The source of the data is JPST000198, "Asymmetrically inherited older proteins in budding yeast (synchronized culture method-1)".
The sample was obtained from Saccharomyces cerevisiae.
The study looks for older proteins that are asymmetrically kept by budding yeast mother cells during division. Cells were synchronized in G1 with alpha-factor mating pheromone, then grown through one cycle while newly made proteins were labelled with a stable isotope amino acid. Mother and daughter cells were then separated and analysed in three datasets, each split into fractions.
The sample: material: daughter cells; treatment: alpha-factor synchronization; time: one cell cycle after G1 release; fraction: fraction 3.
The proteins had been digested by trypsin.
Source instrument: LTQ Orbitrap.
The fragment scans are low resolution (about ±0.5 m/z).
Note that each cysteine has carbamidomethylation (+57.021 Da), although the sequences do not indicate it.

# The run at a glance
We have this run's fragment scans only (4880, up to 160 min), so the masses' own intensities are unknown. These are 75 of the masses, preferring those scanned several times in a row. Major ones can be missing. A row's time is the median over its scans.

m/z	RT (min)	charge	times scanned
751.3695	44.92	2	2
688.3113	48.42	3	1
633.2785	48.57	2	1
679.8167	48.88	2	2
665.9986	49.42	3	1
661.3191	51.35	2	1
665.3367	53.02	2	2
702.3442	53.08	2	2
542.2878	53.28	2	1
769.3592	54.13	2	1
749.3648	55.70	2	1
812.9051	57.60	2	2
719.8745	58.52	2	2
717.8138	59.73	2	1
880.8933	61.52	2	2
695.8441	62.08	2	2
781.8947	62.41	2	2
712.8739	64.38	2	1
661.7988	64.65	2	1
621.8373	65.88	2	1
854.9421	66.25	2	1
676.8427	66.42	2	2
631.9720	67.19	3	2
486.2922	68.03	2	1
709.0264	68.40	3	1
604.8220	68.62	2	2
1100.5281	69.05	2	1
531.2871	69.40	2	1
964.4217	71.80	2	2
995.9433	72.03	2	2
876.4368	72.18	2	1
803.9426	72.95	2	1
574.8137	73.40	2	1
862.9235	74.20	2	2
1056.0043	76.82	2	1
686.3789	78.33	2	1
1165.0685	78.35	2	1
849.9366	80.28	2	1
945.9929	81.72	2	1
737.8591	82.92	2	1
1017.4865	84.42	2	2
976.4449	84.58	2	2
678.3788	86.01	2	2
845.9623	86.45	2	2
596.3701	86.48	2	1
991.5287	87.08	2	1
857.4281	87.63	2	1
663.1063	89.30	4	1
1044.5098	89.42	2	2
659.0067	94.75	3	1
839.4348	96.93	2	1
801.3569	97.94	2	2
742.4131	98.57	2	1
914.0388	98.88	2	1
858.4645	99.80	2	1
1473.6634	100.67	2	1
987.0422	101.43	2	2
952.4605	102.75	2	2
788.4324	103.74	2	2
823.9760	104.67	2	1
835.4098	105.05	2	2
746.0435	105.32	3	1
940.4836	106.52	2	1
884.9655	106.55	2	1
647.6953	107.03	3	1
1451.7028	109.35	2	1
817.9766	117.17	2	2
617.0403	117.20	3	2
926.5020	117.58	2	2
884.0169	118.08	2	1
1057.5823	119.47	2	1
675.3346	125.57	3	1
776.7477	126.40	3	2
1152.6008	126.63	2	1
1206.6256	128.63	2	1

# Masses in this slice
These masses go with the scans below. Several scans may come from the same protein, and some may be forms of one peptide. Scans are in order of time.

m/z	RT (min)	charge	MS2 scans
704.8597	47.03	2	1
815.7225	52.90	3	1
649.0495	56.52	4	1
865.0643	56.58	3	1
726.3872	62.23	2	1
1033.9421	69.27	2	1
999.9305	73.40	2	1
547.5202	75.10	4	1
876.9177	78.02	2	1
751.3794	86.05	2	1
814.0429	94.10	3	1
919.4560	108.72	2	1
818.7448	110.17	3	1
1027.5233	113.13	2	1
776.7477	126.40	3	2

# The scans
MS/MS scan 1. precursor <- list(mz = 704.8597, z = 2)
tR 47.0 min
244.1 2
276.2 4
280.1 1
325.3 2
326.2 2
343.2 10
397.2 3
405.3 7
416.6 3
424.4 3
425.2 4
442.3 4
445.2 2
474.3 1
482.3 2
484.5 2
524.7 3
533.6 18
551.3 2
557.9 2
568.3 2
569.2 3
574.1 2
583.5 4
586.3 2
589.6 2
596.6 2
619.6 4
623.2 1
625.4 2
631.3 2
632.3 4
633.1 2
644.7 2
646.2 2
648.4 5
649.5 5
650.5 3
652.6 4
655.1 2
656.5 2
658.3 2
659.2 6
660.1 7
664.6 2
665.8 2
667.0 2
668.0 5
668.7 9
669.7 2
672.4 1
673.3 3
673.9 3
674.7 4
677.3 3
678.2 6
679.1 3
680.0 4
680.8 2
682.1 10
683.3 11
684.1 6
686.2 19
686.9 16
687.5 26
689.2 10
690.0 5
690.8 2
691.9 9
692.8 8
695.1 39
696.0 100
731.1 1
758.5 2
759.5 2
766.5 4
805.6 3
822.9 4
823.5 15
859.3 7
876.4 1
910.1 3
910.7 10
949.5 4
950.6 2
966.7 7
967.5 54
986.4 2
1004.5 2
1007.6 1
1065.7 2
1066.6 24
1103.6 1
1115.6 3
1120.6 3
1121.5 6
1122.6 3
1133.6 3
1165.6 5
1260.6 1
Sequence: QDVVGSGNLQETR[Label:13C(6)]
Confidence: 99%
Next best: none
Protein: Pre-mRNA-splicing factor CWC15 (CWC15, Q03772)
Fragment annotation:
* 766.5 = y6
* 823.5 = y7
* 910.7 = y8
* 967.5 = y9
* 1066.6 = y10
* 1165.6 = y11
* 244.1 = b2
* 343.2 = b3
* 442.3 = b4
* 586.3 = b6
* 805.6 = y7-18
* 949.5 = y9-18
* 325.3 = b3-18
* 425.2 = b4-17
* 569.2 = b6-17
* 625.4 = b7-18
* 696.0 = parent-18^2

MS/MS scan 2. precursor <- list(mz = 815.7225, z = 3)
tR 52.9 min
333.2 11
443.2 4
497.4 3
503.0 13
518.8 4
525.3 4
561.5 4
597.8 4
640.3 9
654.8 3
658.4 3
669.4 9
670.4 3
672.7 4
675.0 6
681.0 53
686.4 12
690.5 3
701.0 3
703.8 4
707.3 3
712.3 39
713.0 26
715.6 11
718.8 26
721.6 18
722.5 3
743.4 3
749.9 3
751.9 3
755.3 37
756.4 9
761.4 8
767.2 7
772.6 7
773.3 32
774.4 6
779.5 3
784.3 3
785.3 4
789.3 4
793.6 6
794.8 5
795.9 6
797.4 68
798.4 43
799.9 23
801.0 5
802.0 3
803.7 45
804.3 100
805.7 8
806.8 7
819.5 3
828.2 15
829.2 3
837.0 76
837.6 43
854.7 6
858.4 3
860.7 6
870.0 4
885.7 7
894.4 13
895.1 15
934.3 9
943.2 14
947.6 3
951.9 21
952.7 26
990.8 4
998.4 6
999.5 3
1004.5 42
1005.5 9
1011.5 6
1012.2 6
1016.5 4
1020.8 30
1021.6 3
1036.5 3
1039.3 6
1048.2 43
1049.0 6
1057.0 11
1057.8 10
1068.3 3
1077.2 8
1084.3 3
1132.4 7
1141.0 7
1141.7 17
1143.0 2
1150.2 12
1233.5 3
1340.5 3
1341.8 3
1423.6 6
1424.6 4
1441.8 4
Sequence: EYLHDDSRPVNDGKEELDSVK
Confidence: 99%
Next best: none
Protein: Chitin synthase 1 (CHS1, P08004)
Fragment annotation:
* 333.2 = y3
* 690.5 = y6
* 819.5 = y7
* 947.6 = y8
* 1004.5 = y9
* 503.0 = y9^2
* 1233.5 = y11
* 715.6 = y13^2
* 793.6 = y14^2
* 837.0 = y15^2
* 894.4 = y16^2
* 951.9 = y17^2
* 1020.8 = y18^2
* 681.0 = y18^3
* 1077.2 = y19^2
* 718.8 = y19^3
* 773.3 = b6
* 1016.5 = b8
* 1441.8 = b12
* 721.6 = b12^2
* 749.9 = b13^2
* 1057.0 = b18^2
* 1150.2 = b20^2
* 828.2 = y15-18^2
* 525.3 = b4-18
* 640.3 = b5-18
* 755.3 = b6-18
* 998.4 = b8-18
* 1048.2 = b18-18^2
* 934.3 = b16-18^2 or b16-17^2
* 943.2 = b16^2 or y17-18^2
* 756.4 = b6-18 isotope
* 774.4 = b6 isotope
* 1005.5 = y9 isotope

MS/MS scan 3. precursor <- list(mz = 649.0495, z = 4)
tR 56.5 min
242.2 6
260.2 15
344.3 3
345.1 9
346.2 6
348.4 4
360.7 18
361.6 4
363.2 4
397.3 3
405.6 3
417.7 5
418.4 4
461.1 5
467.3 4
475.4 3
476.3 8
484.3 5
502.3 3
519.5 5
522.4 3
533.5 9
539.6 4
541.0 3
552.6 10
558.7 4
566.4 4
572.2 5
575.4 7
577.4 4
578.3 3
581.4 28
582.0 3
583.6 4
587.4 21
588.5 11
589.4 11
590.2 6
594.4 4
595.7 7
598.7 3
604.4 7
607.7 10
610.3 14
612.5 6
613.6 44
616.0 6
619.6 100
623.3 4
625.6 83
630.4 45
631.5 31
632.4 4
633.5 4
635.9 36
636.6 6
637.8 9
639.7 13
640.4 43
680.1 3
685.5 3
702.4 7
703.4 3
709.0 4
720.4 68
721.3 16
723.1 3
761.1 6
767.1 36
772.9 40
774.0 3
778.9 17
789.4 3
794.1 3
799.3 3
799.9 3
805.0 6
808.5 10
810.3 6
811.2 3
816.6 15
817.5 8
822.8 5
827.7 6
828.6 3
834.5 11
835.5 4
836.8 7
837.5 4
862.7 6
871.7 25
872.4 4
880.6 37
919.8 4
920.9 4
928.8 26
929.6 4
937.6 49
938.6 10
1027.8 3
Sequence: KADHQDDGGIKDYGDGSNPTFDIK
Confidence: 99%
Next best: none
Protein: Translation machinery-associated protein 46 (TMA46, Q12000)
Fragment annotation:
* 260.2 = y2
* 522.4 = y4
* 623.3 = y5
* 720.4 = y6
* 360.7 = y6^2
* 834.5 = y7
* 810.3 = b7
* 808.5 = b15^2
* 880.6 = b17^2
* 587.4 = b17^3
* 937.6 = b18^2
* 625.6 = b18^3
* 778.9 = y14^2 or b22^3
* 721.3 = y6 isotope
* 811.2 = b7 isotope

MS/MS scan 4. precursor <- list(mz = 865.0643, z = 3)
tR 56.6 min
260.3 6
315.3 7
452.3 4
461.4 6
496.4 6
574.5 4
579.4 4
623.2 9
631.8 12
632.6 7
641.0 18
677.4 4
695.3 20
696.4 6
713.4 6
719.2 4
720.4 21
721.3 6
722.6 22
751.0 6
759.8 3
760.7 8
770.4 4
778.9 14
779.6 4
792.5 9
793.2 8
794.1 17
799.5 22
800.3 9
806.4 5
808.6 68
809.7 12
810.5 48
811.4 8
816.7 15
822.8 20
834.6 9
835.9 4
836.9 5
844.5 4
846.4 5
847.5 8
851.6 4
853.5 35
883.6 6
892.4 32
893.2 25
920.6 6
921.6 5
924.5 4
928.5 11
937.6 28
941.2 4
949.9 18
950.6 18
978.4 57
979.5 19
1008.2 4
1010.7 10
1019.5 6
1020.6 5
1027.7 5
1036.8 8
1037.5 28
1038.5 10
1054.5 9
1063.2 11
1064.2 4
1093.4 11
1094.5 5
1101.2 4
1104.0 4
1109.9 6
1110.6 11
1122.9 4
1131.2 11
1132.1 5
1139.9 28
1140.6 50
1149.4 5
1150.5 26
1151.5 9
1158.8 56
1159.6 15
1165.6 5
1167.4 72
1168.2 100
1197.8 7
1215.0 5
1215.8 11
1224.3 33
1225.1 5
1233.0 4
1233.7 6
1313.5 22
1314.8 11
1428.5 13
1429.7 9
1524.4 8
The same neutral mass as scan 3, at another charge and at about the same time. Recurring here: that scan's b15^2, b18^2, y2, y6 and y7.
Sequence: KADHQDDGGIKDYGDGSNPTFDIK
Confidence: 99%
Next best: none
Protein: Translation machinery-associated protein 46 (TMA46, Q12000)
Fragment annotation:
* 260.3 = y2
* 720.4 = y6
* 834.6 = y7
* 461.4 = y8^2
* 978.4 = y9
* 1093.4 = y10
* 1150.5 = y11
* 1313.5 = y12
* 1428.5 = y13
* 892.4 = y17^2
* 949.9 = y18^2
* 1139.9 = y21^2
* 1233.0 = y23^2
* 315.3 = b3
* 695.3 = b6
* 1037.5 = b10
* 1165.6 = b11
* 641.0 = b12^2
* 722.6 = b13^2
* 751.0 = b14^2
* 808.6 = b15^2
* 836.9 = b16^2
* 937.6 = b18^2
* 1109.9 = b21^2
* 1167.4 = b22^2
* 1224.3 = b23^2
* 1131.2 = y21-18^2
* 1019.5 = b10-18
* 631.8 = b12-18^2
* 799.5 = b15-18^2
* 928.5 = b18-18^2
* 1215.0 = b23-18^2
* 778.9 = y14^2 or b22^3
* 696.4 = b6 isotope
* 721.3 = y6 isotope
* 979.5 = y9 isotope
* 1020.6 = b10-18 isotope
* 1038.5 = b10 isotope
* 1094.5 = y10 isotope
* 1151.5 = y11 isotope
* 1429.7 = y13 isotope

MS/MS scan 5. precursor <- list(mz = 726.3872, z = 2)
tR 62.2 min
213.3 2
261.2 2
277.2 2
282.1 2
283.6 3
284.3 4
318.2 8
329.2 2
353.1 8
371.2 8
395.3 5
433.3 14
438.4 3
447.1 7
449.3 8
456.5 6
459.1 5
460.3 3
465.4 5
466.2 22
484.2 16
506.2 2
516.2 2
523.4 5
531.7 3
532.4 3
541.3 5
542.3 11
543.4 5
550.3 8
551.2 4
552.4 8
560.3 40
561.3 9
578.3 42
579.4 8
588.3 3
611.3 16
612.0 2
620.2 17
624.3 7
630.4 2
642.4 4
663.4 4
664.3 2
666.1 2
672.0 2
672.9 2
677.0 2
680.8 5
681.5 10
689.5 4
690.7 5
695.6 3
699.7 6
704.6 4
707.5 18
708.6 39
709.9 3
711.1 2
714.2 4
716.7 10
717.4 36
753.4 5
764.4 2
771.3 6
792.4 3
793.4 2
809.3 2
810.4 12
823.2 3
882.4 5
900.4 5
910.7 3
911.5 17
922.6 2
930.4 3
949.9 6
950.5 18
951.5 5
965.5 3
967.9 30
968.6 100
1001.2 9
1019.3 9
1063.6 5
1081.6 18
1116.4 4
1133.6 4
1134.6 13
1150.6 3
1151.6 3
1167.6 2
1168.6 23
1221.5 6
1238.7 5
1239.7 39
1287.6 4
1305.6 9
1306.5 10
Sequence: VIASIGTEELDGNK[Label:13C(6)]
Confidence: 99%
Next best: none
Protein: Importin subunit beta-4 (KAP123, P40069)
Fragment annotation:
* 552.4 = y5
* 681.5 = y6
* 810.4 = y7
* 911.5 = y8
* 968.6 = y9
* 1081.6 = y10
* 1168.6 = y11
* 1239.7 = y12
* 620.2 = y12^2
* 213.3 = b2
* 284.3 = b3
* 371.2 = b4
* 642.4 = b7
* 663.4 = y6-18
* 792.4 = y7-18
* 950.5 = y9-18
* 1063.6 = y10-18
* 1150.6 = y11-18
* 1151.6 = y11-17
* 466.2 = b5-18
* 523.4 = b6-18
* 624.3 = b7-18
* 753.4 = b8-18
* 1167.6 = b12-18
* 717.4 = parent-18^2

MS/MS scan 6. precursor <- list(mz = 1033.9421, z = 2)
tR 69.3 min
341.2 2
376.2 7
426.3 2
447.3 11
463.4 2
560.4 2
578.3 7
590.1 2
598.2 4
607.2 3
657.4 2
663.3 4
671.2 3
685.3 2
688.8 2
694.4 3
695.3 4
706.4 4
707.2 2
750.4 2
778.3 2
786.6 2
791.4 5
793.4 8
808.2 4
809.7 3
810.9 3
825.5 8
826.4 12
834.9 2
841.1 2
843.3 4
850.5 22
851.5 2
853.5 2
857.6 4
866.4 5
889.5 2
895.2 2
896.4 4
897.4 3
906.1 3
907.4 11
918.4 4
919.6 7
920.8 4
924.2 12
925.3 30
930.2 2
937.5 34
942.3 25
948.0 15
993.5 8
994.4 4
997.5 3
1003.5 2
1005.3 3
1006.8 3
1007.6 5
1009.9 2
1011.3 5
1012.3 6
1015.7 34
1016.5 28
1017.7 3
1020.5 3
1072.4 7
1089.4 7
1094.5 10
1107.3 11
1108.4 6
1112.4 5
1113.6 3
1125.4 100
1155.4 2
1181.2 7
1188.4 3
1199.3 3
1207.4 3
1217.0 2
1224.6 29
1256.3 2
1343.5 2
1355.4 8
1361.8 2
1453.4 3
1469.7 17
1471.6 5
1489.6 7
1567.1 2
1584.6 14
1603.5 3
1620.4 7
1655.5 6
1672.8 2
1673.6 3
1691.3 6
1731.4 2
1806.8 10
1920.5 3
Sequence: TAYFDNMVSTSGSQMADNK
Confidence: 99%
Next best: none
Protein: Protein JSN1 (JSN1, P47135)
Fragment annotation:
* 376.2 = y3
* 447.3 = y4
* 578.3 = y5
* 706.4 = y6
* 793.4 = y7
* 850.5 = y8
* 937.5 = y9
* 1125.4 = y11
* 1224.6 = y12
* 1469.7 = y14
* 1584.6 = y15
* 866.4 = y16^2
* 948.0 = y17^2
* 598.2 = b5
* 843.3 = b7
* 942.3 = b8
* 1489.6 = b14
* 1806.8 = b17
* 1020.5 = y10-18
* 694.4 = b6-18
* 695.3 = b6-17
* 825.5 = b7-18
* 826.4 = b7-17
* 925.3 = b8-17
* 1471.6 = b14-18
* 707.2 = y6 isotope
* 851.5 = y8 isotope

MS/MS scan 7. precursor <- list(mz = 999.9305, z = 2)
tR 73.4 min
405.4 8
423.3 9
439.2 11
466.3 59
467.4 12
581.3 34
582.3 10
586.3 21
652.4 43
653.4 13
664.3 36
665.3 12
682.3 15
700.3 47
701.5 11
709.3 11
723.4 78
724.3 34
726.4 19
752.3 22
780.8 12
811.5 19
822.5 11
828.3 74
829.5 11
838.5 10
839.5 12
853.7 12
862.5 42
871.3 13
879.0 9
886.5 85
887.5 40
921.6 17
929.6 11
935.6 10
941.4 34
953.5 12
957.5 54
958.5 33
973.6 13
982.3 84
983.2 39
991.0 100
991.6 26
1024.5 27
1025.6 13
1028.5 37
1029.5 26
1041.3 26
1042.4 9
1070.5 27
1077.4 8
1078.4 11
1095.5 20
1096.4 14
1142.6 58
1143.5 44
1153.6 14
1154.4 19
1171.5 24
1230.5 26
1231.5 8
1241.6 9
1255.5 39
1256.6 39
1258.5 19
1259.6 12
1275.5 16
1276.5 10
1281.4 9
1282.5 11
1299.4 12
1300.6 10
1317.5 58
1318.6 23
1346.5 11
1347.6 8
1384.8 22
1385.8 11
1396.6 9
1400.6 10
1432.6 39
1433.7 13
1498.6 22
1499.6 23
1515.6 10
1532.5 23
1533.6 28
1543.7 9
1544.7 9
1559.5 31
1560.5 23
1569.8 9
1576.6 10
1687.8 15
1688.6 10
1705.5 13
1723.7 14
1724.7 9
Sequence: QFYQDSCEIQNYEFK
Confidence: 99%
Next best: none
Protein: Acyl-protein thioesterase 1 (YLR118C, Q12354)
Fragment annotation:
* 423.3 = y3
* 586.3 = y4
* 700.3 = y5
* 828.3 = y6
* 941.4 = y7
* 1070.5 = y8
* 1230.5 = y9
* 1317.5 = y10
* 1432.6 = y11
* 780.8 = y12^2
* 1723.7 = y13
* 862.5 = y13^2
* 439.2 = b3
* 1171.5 = b9
* 1299.4 = b10
* 1576.6 = b12
* 664.3 = b5-18
* 752.3 = b6-17
* 1041.3 = b8-17
* 1154.4 = b9-17
* 1281.4 = b10-18
* 1282.5 = b10-17
* 1396.6 = b11-17
* 682.3 = b5 or y5-18
* 991.0 = parent-18^2
* 665.3 = b5-18 isotope
* 701.5 = y5 isotope
* 829.5 = y6 isotope
* 1042.4 = b8-17 isotope
* 1231.5 = y9 isotope
* 1300.6 = b10 isotope
* 1318.6 = y10 isotope
* 1433.7 = y11 isotope
* 1724.7 = y13 isotope

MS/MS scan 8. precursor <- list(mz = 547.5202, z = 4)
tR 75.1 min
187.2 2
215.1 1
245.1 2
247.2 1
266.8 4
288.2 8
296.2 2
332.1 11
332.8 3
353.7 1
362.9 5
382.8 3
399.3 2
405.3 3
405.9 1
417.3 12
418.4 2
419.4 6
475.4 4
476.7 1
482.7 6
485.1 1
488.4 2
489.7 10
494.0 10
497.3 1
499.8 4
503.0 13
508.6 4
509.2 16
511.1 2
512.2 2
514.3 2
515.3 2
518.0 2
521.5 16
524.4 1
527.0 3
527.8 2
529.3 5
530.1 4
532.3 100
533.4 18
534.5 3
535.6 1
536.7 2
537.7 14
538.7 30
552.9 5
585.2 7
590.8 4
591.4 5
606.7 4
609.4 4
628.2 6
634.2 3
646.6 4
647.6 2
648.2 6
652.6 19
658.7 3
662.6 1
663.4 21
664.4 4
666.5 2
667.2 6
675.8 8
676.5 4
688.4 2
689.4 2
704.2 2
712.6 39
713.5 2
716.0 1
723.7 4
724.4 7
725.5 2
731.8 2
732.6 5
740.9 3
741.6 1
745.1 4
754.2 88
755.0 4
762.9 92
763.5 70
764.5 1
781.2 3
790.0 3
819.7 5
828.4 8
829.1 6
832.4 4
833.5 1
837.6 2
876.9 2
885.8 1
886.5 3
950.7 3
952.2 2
Sequence: TIHSGLDIDKVDETMDEIR
Confidence: 99%
Next best: none
Protein: Vacuolar-sorting protein SNF7 (SNF7, P39929)
Fragment annotation:
* 288.2 = y2
* 417.3 = y3
* 532.3 = y4
* 663.4 = y5
* 332.1 = y5^2
* 790.0 = y13^2
* 609.4 = b6
* 724.4 = b7
* 712.6 = b13^2
* 762.9 = b14^2
* 509.2 = b14^3
* 828.4 = b15^2
* 514.3 = y4-18
* 754.2 = b14-18^2
* 418.4 = y3 isotope
* 533.4 = y4 isotope
* 664.4 = y5 isotope
* 725.5 = b7 isotope

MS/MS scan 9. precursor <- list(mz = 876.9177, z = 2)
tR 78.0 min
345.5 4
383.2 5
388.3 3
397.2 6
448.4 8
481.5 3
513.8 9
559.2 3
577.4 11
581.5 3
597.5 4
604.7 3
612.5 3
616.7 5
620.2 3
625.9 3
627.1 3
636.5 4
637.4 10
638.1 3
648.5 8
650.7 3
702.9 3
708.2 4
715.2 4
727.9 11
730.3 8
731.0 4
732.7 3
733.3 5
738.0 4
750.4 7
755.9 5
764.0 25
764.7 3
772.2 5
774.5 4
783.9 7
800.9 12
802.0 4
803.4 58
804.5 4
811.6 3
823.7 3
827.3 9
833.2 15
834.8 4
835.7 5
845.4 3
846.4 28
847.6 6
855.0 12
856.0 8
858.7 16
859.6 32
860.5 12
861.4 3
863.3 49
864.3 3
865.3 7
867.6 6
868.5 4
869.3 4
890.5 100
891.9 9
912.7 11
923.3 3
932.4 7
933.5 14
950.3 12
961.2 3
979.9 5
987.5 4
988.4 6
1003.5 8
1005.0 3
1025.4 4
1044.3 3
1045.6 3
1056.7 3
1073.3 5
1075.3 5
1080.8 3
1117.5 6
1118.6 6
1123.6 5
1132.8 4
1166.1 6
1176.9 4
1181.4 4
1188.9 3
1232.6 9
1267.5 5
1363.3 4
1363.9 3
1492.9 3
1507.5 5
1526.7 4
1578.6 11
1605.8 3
Sequence: LIYMDNISPEECIR
Confidence: 99%
Next best: none
Protein: Ribosome biogenesis protein BMS1 (BMS1, Q08965)
Fragment annotation:
* 448.4 = y3
* 577.4 = y4
* 803.4 = y6
* 890.5 = y7
* 1003.5 = y8
* 1117.5 = y9
* 1232.6 = y10
* 1526.7 = y12
* 764.0 = y12^2
* 636.5 = b5
* 750.4 = b6
* 863.3 = b7
* 1578.6 = b13
* 733.3 = b6-17
* 846.4 = b7-17
* 933.5 = b8-17
* 804.5 = y6 isotope
* 864.3 = b7 isotope

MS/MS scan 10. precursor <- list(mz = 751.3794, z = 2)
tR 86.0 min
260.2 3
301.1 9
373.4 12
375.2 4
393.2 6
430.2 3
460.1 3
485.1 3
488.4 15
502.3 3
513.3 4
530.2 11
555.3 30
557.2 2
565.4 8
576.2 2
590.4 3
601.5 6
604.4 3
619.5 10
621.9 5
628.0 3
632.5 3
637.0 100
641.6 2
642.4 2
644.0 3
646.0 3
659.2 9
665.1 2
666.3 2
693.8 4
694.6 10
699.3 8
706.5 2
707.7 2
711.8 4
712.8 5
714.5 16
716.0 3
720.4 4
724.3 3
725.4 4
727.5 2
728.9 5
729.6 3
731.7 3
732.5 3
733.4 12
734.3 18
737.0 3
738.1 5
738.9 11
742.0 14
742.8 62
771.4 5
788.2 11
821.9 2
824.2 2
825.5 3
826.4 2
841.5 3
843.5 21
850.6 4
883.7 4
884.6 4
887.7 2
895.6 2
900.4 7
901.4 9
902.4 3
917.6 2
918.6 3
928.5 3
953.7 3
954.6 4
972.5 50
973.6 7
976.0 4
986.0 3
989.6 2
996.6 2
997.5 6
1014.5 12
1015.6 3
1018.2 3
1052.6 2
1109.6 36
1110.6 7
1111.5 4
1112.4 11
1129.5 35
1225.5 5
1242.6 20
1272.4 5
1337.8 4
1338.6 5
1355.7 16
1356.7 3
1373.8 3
Sequence: NDYHEELLDILK
Confidence: 99%
Next best: none
Protein: AP-3 complex subunit beta (APL6, P46682)
Fragment annotation:
* 260.2 = y2
* 373.4 = y3
* 488.4 = y4
* 601.5 = y5
* 714.5 = y6
* 843.5 = y7
* 972.5 = y8
* 1109.6 = y9
* 555.3 = y9^2
* 637.0 = y10^2
* 694.6 = y11^2
* 393.2 = b3
* 530.2 = b4
* 659.2 = b5
* 788.2 = b6
* 901.4 = b7
* 1014.5 = b8
* 1129.5 = b9
* 1242.6 = b10
* 1355.7 = b11
* 825.5 = y7-18
* 954.6 = y8-18
* 375.2 = b3-18
* 771.4 = b6-17
* 997.5 = b8-17
* 1112.4 = b9-17
* 1225.5 = b10-17
* 1338.6 = b11-17
* 502.3 = a4
* 742.8 = parent-18^2
* 902.4 = b7 isotope
* 973.6 = y8 isotope
* 1015.6 = b8 isotope
* 1110.6 = y9 isotope
* 1356.7 = b11 isotope

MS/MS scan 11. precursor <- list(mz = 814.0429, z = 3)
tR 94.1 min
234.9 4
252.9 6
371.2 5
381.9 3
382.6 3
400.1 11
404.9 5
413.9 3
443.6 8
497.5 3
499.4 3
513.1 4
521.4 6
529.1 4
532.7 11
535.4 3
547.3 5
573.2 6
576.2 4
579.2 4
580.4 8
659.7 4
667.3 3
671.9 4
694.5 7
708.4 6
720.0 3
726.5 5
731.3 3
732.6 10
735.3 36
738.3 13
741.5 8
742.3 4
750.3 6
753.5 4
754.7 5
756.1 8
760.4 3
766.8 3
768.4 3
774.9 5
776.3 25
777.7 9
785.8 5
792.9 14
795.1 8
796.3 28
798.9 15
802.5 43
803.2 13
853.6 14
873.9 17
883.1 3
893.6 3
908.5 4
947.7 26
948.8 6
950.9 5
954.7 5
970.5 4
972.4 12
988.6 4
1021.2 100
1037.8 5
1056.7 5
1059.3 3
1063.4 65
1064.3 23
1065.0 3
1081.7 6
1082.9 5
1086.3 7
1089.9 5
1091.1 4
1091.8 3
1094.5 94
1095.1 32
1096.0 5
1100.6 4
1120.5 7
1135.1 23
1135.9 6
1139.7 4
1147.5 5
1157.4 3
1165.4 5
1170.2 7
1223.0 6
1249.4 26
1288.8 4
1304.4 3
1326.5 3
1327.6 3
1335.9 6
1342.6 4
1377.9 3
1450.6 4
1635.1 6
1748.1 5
Sequence: DHFFFYDYNKPLDFSDEIK
Confidence: 99%
Next best: none
Protein: Protein-lysine N-methyltransferase EFM5 (EFM5, P53200)
Fragment annotation:
* 738.3 = y6
* 1063.4 = y9
* 532.7 = y9^2
* 735.3 = y12^2
* 873.9 = y14^2
* 947.7 = y15^2
* 1021.2 = y16^2
* 1094.5 = y17^2
* 252.9 = b2
* 400.1 = b3
* 547.3 = b4
* 972.4 = b7
* 1249.4 = b9
* 1147.5 = b18^2
* 371.2 = y3-18
* 573.2 = y5-18
* 529.1 = b4-18
* 1064.3 = y9 isotope

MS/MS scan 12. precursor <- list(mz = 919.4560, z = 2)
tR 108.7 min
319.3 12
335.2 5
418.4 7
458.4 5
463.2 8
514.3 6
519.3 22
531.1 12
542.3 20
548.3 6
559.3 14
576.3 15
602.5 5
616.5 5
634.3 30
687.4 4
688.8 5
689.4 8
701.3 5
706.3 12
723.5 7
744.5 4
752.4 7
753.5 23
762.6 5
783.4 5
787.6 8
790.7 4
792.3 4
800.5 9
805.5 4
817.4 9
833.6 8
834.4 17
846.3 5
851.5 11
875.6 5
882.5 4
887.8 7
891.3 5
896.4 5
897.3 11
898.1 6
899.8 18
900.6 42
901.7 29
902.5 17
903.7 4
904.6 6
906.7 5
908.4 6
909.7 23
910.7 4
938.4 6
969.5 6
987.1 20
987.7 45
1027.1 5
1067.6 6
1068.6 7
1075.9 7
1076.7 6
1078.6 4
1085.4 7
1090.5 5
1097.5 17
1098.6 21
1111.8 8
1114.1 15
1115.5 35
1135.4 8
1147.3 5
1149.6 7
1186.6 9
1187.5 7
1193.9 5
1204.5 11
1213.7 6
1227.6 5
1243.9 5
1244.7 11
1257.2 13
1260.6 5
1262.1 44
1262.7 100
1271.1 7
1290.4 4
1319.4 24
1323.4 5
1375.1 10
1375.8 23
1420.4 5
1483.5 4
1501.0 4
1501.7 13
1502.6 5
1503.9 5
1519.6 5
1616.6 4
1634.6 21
Sequence: YGNQIFQSFLDTVDGK[Label:13C(6)]
Confidence: 90%
Next best: none
Protein: Origin recognition complex subunit 3 (ORC3, P54790)
Fragment annotation:
* 753.5 = y7
* 900.6 = y8
* 987.7 = y9
* 1115.5 = y10
* 1262.7 = y11
* 1375.8 = y12
* 1503.9 = y13
* 335.2 = b3
* 463.2 = b4
* 576.3 = b5
* 723.5 = b6
* 851.5 = b7
* 938.4 = b8
* 882.5 = y8-18
* 969.5 = y9-18
* 1098.6 = y10-17
* 1244.7 = y11-18
* 800.5 = y14-18^2
* 559.3 = b5-17
* 706.3 = b6-17
* 833.6 = b7-18
* 834.4 = b7-17
* 1067.6 = b9-18
* 1068.6 = b9-17
* 548.3 = a5
* 901.7 = y8 isotope

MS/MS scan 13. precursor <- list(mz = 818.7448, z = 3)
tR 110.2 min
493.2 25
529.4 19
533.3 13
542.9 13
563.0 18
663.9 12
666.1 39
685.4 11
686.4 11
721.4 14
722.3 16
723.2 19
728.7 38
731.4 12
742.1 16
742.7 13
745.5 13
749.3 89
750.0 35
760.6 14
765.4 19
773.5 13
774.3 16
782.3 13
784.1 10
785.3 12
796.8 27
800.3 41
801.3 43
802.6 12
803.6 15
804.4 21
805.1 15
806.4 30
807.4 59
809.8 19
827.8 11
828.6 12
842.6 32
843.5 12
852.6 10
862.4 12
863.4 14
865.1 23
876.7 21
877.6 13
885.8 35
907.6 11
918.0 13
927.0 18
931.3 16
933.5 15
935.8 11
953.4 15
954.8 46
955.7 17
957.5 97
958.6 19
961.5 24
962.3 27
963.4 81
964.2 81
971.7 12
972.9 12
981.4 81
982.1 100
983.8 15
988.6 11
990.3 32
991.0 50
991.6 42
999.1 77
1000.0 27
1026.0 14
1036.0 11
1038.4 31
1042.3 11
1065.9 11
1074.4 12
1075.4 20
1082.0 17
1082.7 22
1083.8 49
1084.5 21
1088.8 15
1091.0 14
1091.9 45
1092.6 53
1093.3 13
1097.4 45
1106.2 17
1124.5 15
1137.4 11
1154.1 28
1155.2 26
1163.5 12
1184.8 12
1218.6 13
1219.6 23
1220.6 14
Sequence: CITAFQSYIGENIDPLVELSGK
Confidence: 90%
Next best: none
Protein: Adenylyl cyclase-associated protein (SRV2, P17555)
Fragment annotation:
* 533.3 = y5
* 745.5 = y7
* 842.6 = y8
* 957.5 = y9
* 1184.8 = y11
* 721.4 = b6
* 1084.5 = b9
* 749.3 = b13^2
* 807.4 = b14^2
* 961.5 = b17^2
* 1026.0 = b18^2
* 843.5 = y8 isotope
* 958.6 = y9 isotope

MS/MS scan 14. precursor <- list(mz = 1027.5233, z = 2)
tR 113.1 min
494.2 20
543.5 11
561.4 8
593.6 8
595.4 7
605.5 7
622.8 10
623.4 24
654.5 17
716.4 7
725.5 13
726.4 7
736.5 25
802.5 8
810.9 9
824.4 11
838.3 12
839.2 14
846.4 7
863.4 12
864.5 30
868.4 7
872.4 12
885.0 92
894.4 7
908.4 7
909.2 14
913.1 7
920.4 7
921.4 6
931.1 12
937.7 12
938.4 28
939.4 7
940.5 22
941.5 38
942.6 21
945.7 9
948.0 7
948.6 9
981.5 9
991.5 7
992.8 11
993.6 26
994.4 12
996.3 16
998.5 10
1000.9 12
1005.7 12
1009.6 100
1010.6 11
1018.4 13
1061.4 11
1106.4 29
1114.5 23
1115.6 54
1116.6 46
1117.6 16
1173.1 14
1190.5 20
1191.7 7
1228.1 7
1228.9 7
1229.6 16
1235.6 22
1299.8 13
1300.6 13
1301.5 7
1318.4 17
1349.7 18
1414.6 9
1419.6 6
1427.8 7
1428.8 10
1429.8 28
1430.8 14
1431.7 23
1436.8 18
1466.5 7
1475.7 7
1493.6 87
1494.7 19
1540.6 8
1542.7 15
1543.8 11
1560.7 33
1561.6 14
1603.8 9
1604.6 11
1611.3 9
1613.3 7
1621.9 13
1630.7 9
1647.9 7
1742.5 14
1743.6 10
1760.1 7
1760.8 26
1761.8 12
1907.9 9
Sequence: TAIFQGSNELEQIESIFK
Confidence: 99%
Next best: none
Protein: CTD kinase subunit alpha (CTK1, Q03957)
Fragment annotation:
* 494.2 = y4
* 623.4 = y5
* 736.5 = y6
* 864.5 = y7
* 993.6 = y8
* 1106.4 = y9
* 1235.6 = y10
* 1349.7 = y11
* 1436.8 = y12
* 1493.6 = y13
* 1621.9 = y14
* 885.0 = y15^2
* 941.5 = y16^2
* 561.4 = b5
* 948.6 = b9
* 1061.4 = b10
* 1190.5 = b11
* 1431.7 = b13
* 1560.7 = b14
* 1647.9 = b15
* 1760.8 = b16
* 1907.9 = b17
* 605.5 = y5-18
* 846.4 = y7-18
* 1419.6 = y12-17
* 1475.7 = y13-18
* 1603.8 = y14-18
* 1414.6 = b13-17
* 1542.7 = b14-18
* 1630.7 = b15-17
* 920.4 = a9
* 1018.4 = parent-18^2
* 994.4 = y8 isotope
* 1191.7 = b11 isotope
* 1494.7 = y13 isotope
* 1543.8 = b14-18 isotope
* 1561.6 = b14 isotope
* 1761.8 = b16 isotope

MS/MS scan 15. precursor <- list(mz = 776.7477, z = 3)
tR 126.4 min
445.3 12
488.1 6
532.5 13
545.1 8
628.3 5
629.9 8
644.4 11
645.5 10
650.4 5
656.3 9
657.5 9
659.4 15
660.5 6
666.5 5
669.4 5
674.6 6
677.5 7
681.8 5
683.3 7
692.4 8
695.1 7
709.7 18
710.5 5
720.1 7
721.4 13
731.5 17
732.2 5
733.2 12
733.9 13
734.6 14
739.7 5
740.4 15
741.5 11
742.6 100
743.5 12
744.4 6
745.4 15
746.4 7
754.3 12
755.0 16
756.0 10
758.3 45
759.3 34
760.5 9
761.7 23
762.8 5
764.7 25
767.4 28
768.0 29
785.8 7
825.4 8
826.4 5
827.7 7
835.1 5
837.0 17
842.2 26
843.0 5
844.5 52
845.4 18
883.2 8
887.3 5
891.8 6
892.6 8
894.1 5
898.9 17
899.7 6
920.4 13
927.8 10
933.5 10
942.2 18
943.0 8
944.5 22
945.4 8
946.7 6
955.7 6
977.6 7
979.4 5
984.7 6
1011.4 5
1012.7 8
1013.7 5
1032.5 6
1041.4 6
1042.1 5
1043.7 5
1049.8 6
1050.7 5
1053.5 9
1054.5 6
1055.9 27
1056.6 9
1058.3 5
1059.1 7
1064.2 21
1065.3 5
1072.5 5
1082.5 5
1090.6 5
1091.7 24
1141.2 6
Sequence: IVDLTNPNADIMCILLSNLAK
Confidence: 90%
Next best: none
Protein: Protein HGH1 (HGH1, P48362)
Fragment annotation:
* 445.3 = y4
* 532.5 = y5
* 758.3 = y7
* 731.5 = y13^2
* 837.0 = y15^2
* 944.5 = y17^2
* 656.3 = b6
* 1053.5 = b10
* 898.9 = b16^2
* 1091.7 = b20^2
* 920.4 = b9-18
* 1054.5 = b10 isotope

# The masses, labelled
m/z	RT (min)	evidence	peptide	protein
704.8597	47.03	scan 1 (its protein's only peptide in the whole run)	QDVVGSGNLQETR[Label:13C(6)]	CWC15 (rests on one peptide)
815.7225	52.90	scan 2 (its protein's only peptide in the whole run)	EYLHDDSRPVNDGKEELDSVK	CHS1 (rests on one peptide)
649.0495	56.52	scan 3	KADHQDDGGIKDYGDGSNPTFDIK	TMA46
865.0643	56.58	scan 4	KADHQDDGGIKDYGDGSNPTFDIK	TMA46
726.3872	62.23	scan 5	VIASIGTEELDGNK[Label:13C(6)]	KAP123
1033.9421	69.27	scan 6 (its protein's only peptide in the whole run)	TAYFDNMVSTSGSQMADNK	JSN1 (rests on one peptide)
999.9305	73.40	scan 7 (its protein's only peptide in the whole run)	QFYQDSCEIQNYEFK	YLR118C (rests on one peptide)
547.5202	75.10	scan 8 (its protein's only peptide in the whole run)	TIHSGLDIDKVDETMDEIR	SNF7 (rests on one peptide)
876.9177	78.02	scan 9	LIYMDNISPEECIR	BMS1
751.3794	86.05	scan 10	NDYHEELLDILK	APL6
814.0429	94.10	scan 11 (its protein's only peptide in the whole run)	DHFFFYDYNKPLDFSDEIK	EFM5 (rests on one peptide)
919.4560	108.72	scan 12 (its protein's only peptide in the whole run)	YGNQIFQSFLDTVDGK[Label:13C(6)]	ORC3 (rests on one peptide)
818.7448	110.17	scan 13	CITAFQSYIGENIDPLVELSGK	SRV2
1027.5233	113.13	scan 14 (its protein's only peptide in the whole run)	TAIFQGSNELEQIESIFK	CTK1 (rests on one peptide)
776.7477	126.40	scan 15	IVDLTNPNADIMCILLSNLAK	HGH1